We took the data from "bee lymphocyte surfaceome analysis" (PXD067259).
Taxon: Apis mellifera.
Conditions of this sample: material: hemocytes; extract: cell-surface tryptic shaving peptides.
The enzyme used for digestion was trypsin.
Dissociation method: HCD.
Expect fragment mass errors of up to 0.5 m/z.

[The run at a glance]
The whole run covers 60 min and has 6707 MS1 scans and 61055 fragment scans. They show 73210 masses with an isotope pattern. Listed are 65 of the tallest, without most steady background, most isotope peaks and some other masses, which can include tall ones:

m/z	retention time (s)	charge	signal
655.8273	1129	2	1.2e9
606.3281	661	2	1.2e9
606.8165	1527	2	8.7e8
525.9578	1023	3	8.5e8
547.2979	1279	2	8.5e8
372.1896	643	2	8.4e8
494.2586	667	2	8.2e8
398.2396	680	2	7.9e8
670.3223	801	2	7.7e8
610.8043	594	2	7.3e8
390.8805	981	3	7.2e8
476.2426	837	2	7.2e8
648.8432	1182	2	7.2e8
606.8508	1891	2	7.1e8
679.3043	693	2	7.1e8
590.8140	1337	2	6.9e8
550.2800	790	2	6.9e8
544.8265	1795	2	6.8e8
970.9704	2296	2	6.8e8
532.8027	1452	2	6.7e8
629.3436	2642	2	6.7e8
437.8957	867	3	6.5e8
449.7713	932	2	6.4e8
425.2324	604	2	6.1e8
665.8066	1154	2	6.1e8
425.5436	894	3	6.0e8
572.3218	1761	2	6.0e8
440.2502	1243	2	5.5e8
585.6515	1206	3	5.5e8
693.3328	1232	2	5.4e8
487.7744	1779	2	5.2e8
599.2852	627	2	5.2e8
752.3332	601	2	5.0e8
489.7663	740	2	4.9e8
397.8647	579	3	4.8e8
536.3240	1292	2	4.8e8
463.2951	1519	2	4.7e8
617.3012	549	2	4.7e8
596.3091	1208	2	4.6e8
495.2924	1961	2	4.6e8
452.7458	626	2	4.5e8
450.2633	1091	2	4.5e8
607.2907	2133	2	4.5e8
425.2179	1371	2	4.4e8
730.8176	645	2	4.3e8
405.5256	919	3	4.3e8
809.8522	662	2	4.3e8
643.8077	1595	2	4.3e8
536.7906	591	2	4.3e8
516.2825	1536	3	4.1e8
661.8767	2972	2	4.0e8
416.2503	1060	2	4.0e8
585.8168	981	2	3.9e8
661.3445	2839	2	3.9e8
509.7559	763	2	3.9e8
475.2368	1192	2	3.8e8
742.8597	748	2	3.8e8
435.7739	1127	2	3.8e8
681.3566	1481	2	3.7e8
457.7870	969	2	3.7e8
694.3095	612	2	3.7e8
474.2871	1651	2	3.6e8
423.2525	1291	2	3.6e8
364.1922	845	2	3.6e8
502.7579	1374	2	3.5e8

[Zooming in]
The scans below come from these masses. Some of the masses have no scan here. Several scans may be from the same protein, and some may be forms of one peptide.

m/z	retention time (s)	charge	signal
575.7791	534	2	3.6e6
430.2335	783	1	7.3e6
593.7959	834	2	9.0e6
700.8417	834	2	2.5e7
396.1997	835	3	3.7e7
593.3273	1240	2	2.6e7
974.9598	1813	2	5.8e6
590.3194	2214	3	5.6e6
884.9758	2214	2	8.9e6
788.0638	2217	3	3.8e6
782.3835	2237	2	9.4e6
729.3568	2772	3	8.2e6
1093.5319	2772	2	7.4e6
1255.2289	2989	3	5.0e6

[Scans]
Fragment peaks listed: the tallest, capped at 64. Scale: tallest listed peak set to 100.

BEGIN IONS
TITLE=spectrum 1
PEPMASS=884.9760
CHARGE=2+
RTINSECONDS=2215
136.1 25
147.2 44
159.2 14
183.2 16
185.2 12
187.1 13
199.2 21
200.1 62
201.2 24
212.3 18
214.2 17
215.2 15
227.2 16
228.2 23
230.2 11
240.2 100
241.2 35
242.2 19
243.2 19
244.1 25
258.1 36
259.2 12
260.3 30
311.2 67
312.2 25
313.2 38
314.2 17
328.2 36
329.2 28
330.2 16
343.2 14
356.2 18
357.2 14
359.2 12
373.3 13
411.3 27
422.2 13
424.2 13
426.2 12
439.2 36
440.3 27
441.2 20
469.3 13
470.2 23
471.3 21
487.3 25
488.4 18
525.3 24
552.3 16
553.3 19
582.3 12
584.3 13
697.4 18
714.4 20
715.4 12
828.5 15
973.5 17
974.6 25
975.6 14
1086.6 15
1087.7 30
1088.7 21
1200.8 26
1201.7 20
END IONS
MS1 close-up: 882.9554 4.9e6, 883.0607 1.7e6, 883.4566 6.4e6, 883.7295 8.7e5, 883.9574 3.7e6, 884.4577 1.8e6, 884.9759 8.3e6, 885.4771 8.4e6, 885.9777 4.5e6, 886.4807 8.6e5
Interpreted peaks: b2-18 240.2, b3-18 311.2, y1 147.2, b4-18 439.2, b2 258.1, y2 260.3, b3 329.2, y4 487.3, y2-17 243.2, b5-17 553.3, y8 973.5, b5-18 552.3, y9 1086.6, y3 373.3, a2 230.2
Peptide: EQAQLLLDQNENLIK
Assignment confidence: 0.99
Other candidates: none in contention
From: Laminin subunit gamma-1 (LOC409474, A0A7M7MQZ9)

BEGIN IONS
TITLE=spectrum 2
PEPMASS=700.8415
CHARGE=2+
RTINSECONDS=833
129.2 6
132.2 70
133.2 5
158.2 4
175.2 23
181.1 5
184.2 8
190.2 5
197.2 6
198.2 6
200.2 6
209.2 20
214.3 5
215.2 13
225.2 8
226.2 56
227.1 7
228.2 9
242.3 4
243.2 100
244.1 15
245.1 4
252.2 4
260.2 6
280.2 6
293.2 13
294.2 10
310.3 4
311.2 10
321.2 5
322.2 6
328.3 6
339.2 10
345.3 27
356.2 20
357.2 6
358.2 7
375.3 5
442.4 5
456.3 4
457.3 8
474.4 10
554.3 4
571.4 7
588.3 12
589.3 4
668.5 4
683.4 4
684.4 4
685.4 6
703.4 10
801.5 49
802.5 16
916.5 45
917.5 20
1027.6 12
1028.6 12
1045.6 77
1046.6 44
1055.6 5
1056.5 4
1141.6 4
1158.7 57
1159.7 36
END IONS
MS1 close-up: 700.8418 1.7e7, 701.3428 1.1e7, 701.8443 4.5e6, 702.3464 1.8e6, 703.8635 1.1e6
Interpreted peaks: b2 243.2, y9 1045.6, y10 1158.7, b2-17 226.2, y7 801.5, y8 916.5, y9 13C 1046.6, y10 13C 1159.7, y3 345.3, y1 175.2, y8 13C 917.5, b3 356.2, y7 13C 802.5, a2 215.2, y9-18 1027.6, y5 588.3, y4 474.4, b3-17 339.2, b2-18 225.2, y5-17 571.4, y6-17 685.4, b3 13C 357.2, y1-17 158.2, b9 1056.5, y4-18 456.3, y10-17 1141.6, y5 13C 589.3
Peptide: NQIEDVNNEGLR
Assignment confidence: 0.99
Other candidates: none in contention
From: Laminin subunit gamma-1 (LOC409474, A0A7M7MQZ9)

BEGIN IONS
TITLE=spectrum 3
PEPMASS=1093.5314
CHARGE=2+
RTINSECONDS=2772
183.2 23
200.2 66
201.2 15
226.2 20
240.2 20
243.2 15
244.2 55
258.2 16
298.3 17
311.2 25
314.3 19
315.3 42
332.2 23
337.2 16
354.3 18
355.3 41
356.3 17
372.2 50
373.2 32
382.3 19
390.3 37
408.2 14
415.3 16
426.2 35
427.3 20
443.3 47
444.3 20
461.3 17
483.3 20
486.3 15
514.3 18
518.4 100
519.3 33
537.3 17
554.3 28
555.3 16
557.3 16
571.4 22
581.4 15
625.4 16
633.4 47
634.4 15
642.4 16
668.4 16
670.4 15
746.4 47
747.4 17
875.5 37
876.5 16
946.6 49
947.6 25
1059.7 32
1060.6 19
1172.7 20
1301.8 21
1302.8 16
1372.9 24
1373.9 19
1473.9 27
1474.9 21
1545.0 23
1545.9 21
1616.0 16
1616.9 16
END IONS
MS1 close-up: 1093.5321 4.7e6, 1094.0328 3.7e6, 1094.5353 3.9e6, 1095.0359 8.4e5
Interpreted peaks: y5 518.4, b2 200.2, y9 946.6, b4 443.3, y7 746.4, y6 633.4, b3 315.3, y8 875.5, y3 390.3, b4-17 426.2, y5 13C 519.3, y10 1059.7, b5-17 554.3, y14 1473.9, y9 13C 947.6, y13 1372.9, y15 1545.0, b2-17 183.2, b5 571.4, y14 13C 1474.9, y15 13C 1545.9, y12 1301.8, y11 1172.7, y10 13C 1060.6, y13 13C 1373.9, b3-17 298.3, y4 461.3, y7 13C 747.4, y16 13C 1616.9, b6-17 625.4, y16 1616.0, a4 415.3, y8 13C 876.5, b6 642.4, y2-18 258.2, y12 13C 1302.8, y6 13C 634.4
Peptide: AQDQQAATAELLAELDGANEK
Assignment confidence: 0.99
Other candidates: none in contention
From: Laminin subunit gamma-1 (LOC409474, A0A7M7MQZ9)

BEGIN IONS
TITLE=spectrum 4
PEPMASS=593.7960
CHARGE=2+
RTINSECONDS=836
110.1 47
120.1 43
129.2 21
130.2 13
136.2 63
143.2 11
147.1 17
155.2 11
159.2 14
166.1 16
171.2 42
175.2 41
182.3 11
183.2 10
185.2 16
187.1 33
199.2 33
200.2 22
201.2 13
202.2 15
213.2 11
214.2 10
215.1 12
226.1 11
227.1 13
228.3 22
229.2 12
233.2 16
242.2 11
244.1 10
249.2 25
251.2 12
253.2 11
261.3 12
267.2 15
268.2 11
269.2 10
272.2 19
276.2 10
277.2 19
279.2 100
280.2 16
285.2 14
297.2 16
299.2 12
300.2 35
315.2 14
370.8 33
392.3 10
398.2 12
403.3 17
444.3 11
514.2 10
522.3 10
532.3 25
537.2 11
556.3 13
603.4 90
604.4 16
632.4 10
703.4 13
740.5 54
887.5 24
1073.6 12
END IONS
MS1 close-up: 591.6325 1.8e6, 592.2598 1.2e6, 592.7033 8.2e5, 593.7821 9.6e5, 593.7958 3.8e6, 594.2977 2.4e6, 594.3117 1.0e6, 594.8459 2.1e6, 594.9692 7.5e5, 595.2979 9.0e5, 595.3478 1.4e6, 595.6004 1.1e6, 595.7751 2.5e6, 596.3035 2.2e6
Interpreted peaks: y5 603.4, y6 740.5, H immonium 110.1, F immonium 120.1, b2 171.2, y1 175.2, b3 300.2, y6^2 370.8, y4 532.3, y7 887.5, a3 272.2, y3 403.3, y5 13C 604.4, a5 556.3, y9 1073.6, y7^2 444.3, a2 143.2
Peptide: LGEFHAEVER
Assignment confidence: 0.99
Other candidates: none in contention
From: Laminin subunit gamma-1 (LOC409474, A0A7M7MQZ9)

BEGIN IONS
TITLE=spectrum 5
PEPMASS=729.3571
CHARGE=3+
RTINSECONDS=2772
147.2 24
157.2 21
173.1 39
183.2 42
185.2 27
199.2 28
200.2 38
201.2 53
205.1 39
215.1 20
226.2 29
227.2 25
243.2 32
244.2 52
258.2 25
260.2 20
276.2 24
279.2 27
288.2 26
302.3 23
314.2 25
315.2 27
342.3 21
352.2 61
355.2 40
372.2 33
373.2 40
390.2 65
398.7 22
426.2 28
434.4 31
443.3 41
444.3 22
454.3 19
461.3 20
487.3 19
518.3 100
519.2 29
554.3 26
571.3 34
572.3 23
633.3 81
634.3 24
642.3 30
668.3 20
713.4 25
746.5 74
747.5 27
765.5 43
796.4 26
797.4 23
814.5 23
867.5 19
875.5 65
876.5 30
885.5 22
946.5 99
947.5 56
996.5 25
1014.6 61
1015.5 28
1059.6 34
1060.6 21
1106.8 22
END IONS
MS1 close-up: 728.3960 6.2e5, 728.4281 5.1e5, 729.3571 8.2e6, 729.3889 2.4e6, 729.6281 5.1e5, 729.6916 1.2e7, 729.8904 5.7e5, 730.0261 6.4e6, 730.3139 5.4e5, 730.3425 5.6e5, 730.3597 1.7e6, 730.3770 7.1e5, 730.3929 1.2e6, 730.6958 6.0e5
The same neutral mass as scan 3, in a different charge state and at about the same time. The peaks in common include that scan's y3, y4, y5, y6, y7, y8, y9 and y10.
Interpreted peaks: y5 518.3, y9 946.5, y6 633.3, y7 746.5, y3 390.2, y8 875.5, b10 1014.6, y9 13C 947.5, b2 200.2, y10 1059.6, b5 571.3, b6 642.3, y8 13C 876.5, y5 13C 519.2, b4-17 426.2, b10 13C 1015.5, b3 315.2, y7 13C 747.5, b5-17 554.3, b8-18 796.4, y2-18 258.2, b7 713.4, b10-18 996.5, y6 13C 634.3, y1 147.2, y2 276.2, b8 814.5, b9 885.5, y10 13C 1060.6, y4 461.3, b9-18 867.5
Peptide: AQDQQAATAELLAELDGANEK
Assignment confidence: 0.99
Other candidates: none in contention
From: Laminin subunit gamma-1 (LOC409474, A0A7M7MQZ9)

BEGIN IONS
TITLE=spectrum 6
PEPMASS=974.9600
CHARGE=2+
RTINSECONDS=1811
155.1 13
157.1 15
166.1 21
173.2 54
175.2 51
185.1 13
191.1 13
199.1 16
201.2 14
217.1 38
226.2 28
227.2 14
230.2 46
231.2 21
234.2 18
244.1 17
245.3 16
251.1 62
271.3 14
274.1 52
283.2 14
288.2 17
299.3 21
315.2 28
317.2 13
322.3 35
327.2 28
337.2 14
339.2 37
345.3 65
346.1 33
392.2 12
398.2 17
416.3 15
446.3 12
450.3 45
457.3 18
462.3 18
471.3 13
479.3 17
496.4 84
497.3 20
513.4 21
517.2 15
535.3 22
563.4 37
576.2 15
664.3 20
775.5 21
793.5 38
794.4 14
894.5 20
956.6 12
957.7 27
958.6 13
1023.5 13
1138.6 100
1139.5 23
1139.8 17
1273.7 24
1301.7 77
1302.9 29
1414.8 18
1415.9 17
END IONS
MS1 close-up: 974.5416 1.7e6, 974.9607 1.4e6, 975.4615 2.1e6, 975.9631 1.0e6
Interpreted peaks: b10 1138.6, b11 1301.7, b2 251.1, y3-18 230.2, b4 450.3, b7 793.5, b5 563.4, b3 322.3, b11 13C 1302.9, a11 1273.7, b10 13C 1139.5, y6 535.3, b7-18 775.5, b6 664.3, b8 894.5, b2-17 234.2, b12 1414.8, b12 13C 1415.9, y6-18 517.2, b7 13C 794.4, b9 1023.5, y2 191.1, y5-18 446.3
Peptide: IHAQLTETEDYLATDGAT
Assignment confidence: 0.99
Other candidates: none in contention
From: Laminin subunit gamma-1 (LOC409474, A0A7M7MQZ9)

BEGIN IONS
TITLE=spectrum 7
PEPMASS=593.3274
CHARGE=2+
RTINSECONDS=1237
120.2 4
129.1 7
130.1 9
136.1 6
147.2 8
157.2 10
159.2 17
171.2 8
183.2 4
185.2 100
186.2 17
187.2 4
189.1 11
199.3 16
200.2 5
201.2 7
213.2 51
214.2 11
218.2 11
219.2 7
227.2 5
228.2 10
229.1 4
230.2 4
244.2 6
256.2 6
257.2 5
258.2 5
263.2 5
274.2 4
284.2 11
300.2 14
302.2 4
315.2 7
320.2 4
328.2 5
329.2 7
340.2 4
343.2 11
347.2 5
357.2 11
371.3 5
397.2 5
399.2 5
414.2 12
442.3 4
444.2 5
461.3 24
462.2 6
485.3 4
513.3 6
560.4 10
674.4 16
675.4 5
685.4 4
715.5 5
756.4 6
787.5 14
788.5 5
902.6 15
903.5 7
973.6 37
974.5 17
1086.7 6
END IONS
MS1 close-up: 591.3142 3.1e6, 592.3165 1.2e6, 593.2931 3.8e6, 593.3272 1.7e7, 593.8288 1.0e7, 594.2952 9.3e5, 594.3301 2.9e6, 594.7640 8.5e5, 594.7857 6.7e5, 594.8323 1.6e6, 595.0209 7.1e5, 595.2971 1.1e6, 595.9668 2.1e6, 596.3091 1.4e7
Interpreted peaks: a2 185.2, b2 213.2, y9 973.6, y4 461.3, y9 13C 974.5, y6 674.4, y8 902.6, y7 787.5, y2 218.2, b3 284.2, y5 560.4, y1-17 130.1, y1 147.2, y2-17 201.2, y8 13C 903.5, y1-18 129.1, y10 1086.7, a3 256.2, y4 13C 462.2, y4-17 444.2, b4 399.2, a4 371.3, y7 13C 788.5, y3 347.2, y6 13C 675.4
Peptide: VLADLNVNEAK
Assignment confidence: 0.99
Other candidates: none in contention
From: Laminin subunit gamma-1 (LOC409474, A0A7M7MQZ9)

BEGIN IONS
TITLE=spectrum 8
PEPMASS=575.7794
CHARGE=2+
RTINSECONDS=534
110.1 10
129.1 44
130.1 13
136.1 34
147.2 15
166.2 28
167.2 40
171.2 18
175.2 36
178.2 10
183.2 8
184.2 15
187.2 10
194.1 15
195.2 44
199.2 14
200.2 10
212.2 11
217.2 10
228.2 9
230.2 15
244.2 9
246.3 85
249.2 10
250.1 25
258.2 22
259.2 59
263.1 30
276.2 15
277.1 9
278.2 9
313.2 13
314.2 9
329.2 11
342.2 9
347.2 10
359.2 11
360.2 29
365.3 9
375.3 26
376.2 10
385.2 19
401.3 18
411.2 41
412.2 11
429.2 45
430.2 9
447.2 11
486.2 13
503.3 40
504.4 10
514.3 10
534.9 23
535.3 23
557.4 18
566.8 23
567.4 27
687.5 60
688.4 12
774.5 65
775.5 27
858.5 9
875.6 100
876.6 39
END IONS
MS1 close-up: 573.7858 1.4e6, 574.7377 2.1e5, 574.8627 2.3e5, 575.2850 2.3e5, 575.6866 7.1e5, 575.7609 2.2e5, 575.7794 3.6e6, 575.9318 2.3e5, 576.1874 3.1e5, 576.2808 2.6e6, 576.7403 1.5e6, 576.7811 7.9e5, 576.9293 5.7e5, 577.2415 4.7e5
Interpreted peaks: y8 875.6, y2 246.3, y7 774.5, y6 687.5, b2-17 259.2, y4 503.3, y8 13C 876.6, y1 175.2, b3-17 360.2, y7 13C 775.5, y3 375.3, precursor-18^2 566.8, b2-18 258.2, b2 276.2, y6 13C 688.4, b3-18 359.2, b4-17 447.2, y4 13C 504.4, y3 13C 376.2, y8-17 858.5, y2-18 228.2
Peptide: QM[Oxidation]TSIAQEAR
Assignment confidence: 0.99
Other candidates: none in contention
From: Laminin subunit gamma-1 (LOC409474, A0A7M7MQZ9)

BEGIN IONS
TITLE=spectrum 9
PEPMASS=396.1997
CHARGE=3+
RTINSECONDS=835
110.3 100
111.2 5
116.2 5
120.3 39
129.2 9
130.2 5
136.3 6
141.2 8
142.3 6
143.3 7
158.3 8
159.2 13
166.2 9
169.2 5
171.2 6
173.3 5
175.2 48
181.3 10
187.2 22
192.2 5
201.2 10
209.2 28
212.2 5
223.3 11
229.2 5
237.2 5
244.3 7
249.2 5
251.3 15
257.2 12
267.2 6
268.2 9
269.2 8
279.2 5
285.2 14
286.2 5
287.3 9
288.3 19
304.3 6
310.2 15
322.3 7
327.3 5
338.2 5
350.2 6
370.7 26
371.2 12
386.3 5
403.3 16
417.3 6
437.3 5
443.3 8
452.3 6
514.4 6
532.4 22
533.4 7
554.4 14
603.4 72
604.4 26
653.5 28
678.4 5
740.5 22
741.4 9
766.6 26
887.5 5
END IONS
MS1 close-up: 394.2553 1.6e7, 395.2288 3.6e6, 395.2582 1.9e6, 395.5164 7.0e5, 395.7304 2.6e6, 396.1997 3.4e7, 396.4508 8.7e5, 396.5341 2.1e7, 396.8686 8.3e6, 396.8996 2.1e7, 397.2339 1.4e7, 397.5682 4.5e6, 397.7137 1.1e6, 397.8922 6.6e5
Same neutral mass as scan 4, in a different charge state and at about the same time. The peaks in common include scan 4's b2, y1, y3, y4, y5, y6, y6^2 and y7.
Interpreted peaks: H immonium 110.3, y5 603.4, y1 175.2, F immonium 120.3, y5 13C 604.4, y6^2 370.7, y6 740.5, y4 532.4, y3 403.3, y6 13C 741.4, y2-17 287.3, y4 13C 533.4, a2 143.3, y4-18 514.4, b2 171.2, y2 304.3, y7 887.5, y3-17 386.3
Peptide: LGEFHAEVER
Assignment confidence: 0.99
Other candidates: none in contention
From: Laminin subunit gamma-1 (LOC409474, A0A7M7MQZ9)

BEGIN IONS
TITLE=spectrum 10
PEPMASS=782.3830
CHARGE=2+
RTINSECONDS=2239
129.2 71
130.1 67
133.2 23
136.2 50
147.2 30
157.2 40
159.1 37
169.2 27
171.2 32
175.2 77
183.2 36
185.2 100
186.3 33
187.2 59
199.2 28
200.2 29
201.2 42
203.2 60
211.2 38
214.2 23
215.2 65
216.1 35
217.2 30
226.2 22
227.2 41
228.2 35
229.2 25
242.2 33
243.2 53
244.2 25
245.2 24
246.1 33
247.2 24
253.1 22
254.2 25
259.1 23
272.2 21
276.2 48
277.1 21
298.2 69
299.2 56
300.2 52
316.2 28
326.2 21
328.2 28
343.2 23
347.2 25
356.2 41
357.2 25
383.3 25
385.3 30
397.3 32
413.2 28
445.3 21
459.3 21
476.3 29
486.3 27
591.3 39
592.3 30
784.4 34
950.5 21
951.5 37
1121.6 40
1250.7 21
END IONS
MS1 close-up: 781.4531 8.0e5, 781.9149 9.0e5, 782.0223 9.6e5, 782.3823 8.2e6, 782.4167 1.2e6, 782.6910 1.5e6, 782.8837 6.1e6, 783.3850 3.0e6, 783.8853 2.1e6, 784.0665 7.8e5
Interpreted peaks: a2 175.2, y1-18 129.2, b3-18 298.2, b2 203.2, y2 276.2, y5 591.3, y1 147.2, y4 476.3, b3 316.2, y3 347.2, y2-17 259.1, b4 445.3, y4-17 459.3
Peptide: TTLEGLMNIDEAEK
Assignment confidence: 0.99
Other candidates: none in contention
From: Laminin subunit gamma-1 (LOC409474, A0A7M7MQZ9)

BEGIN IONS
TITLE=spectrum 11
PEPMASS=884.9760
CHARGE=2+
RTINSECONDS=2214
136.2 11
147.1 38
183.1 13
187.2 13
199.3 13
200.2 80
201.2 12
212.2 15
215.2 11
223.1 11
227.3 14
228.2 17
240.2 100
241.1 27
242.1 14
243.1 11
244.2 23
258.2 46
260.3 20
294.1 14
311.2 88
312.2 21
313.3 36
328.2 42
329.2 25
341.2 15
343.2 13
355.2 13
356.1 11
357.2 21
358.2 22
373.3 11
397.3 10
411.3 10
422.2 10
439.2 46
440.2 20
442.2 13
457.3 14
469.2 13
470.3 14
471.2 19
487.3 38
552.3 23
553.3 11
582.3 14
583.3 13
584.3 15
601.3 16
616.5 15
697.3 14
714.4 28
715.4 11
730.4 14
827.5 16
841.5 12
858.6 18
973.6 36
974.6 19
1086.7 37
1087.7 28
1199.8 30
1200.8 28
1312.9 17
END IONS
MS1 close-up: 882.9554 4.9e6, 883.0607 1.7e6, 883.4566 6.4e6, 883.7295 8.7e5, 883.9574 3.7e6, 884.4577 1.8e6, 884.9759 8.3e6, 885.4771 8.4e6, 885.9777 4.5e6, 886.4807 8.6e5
The same precursor as scan 1 and at about the same time. The peaks in common include scan 1's b2, b3, y1, y2, y3, y4, y8 and y9.
Interpreted peaks: b2-18 240.2, b3-18 311.2, b4-18 439.2, b2 258.2, y1 147.1, y4 487.3, y9 1086.7, y8 973.6, y10 1199.8, y10 13C 1200.8, y9 13C 1087.7, b3 329.2, b5-18 552.3, y2 260.3, y8 13C 974.6, y7 858.6, y11 1312.9, y5 616.5, b4 457.3, y6 730.4, y3-18 355.2, y7-17 841.5, y3 373.3
Peptide: EQAQLLLDQNENLIK
Assignment confidence: 0.99
Other candidates: none in contention
From: Laminin subunit gamma-1 (LOC409474, A0A7M7MQZ9)

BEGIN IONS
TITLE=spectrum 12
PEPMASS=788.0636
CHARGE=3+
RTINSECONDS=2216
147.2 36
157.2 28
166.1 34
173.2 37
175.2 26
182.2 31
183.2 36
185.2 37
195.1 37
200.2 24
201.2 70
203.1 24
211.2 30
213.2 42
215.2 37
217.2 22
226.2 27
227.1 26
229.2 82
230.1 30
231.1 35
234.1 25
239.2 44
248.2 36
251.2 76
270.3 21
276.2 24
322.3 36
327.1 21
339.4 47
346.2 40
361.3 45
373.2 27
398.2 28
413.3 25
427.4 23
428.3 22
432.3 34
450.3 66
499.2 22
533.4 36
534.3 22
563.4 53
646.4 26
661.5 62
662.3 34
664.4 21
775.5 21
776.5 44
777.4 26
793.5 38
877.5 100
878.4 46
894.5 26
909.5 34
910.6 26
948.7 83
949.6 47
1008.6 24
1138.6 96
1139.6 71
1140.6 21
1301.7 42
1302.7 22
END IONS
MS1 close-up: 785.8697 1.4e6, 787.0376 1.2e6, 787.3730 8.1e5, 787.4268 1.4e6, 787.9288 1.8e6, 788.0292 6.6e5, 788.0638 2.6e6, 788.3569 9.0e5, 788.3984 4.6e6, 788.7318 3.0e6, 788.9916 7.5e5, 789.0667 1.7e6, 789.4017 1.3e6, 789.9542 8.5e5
Compared with scan 6, the neutral mass is about 413.26 Da heavier. The peaks in common include scan 6's b3, b4, b5, b6, b7, b8, b10 and b11. Moved by the same mass: scan 6's y6 to 948.7 (y10 here).
Interpreted peaks: y9 877.5, b10 1138.6, y10 948.7, b2 251.2, b10 13C 1139.6, b4 450.3, y7 661.5, b5 563.4, y10 13C 949.6, y9 13C 878.4, y3 361.3, y8 776.5, b11 1301.7, b7 793.5, y5 533.4, y2 248.2, y1 147.2, b3 322.3, y4 432.3, b8 894.5, y8 13C 777.4, b6-18 646.4, b11 13C 1302.7, b7-18 775.5, b6 664.4
Peptide: IHAQLTETEDYLATDGATALTK
Assignment confidence: 0.99
Other candidates: none in contention
From: Laminin subunit gamma-1 (LOC409474, A0A7M7MQZ9)

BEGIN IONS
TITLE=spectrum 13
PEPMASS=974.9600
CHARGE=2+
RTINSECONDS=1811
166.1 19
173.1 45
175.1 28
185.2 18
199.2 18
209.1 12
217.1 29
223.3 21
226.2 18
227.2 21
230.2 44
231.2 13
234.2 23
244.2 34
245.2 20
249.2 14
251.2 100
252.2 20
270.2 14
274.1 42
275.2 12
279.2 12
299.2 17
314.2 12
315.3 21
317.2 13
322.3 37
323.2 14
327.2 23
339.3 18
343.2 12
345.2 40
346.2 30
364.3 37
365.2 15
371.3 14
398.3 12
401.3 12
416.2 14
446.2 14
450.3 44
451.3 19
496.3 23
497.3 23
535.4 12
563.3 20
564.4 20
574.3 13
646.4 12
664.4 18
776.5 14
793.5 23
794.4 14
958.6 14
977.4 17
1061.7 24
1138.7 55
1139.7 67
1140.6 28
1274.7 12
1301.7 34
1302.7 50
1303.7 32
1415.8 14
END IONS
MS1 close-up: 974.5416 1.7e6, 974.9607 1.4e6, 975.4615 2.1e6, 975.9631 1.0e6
The same precursor as scan 6 and at about the same time. The peaks in common include scan 6's b3, b4, b5, b6, b7, b10, b11 and y6.
Interpreted peaks: b2 251.2, b10 1138.7, y3-18 230.2, b4 450.3, y4-18 345.2, b3 322.3, b11 1301.7, b7 793.5, a2 223.3, b5 563.3, b6 664.4, y5-18 446.2, b7-17 776.5, b7 13C 794.4, b6-18 646.4, y6 535.4
Peptide: IHAQLTETEDYLATDGAT
Assignment confidence: 0.99
Other candidates: none in contention
From: Laminin subunit gamma-1 (LOC409474, A0A7M7MQZ9)

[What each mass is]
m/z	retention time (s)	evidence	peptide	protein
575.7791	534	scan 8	QM[Oxidation]TSIAQEAR	Laminin subunit gamma-1 (A0A7M7MQZ9)
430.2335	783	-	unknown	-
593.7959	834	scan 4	LGEFHAEVER	Laminin subunit gamma-1 (A0A7M7MQZ9)
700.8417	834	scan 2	NQIEDVNNEGLR	Laminin subunit gamma-1 (A0A7M7MQZ9)
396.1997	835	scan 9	LGEFHAEVER	Laminin subunit gamma-1 (A0A7M7MQZ9)
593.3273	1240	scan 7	VLADLNVNEAK	Laminin subunit gamma-1 (A0A7M7MQZ9)
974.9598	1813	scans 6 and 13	IHAQLTETEDYLATDGAT	Laminin subunit gamma-1 (A0A7M7MQZ9)
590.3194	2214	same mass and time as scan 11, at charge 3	EQAQLLLDQNENLIK	Laminin subunit gamma-1 (A0A7M7MQZ9)
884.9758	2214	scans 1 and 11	EQAQLLLDQNENLIK	Laminin subunit gamma-1 (A0A7M7MQZ9)
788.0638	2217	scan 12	IHAQLTETEDYLATDGATALTK	Laminin subunit gamma-1 (A0A7M7MQZ9)
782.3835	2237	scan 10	TTLEGLMNIDEAEK	Laminin subunit gamma-1 (A0A7M7MQZ9)
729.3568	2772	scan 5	AQDQQAATAELLAELDGANEK	Laminin subunit gamma-1 (A0A7M7MQZ9)
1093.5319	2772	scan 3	AQDQQAATAELLAELDGANEK	Laminin subunit gamma-1 (A0A7M7MQZ9)
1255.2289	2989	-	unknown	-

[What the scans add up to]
- Scans 1, 2, 3, 4, 5, 6, 7, 8, 9, 10, 11, 12 and 13: 9 peptides of Laminin subunit gamma-1 (LOC409474, A0A7M7MQZ9). These scans cover residues 1135-1148, 1153-1174, 1188-1208, 1297-1308, 1311-1325, 1341-1361 and 1383-1392 of its 1621 residues.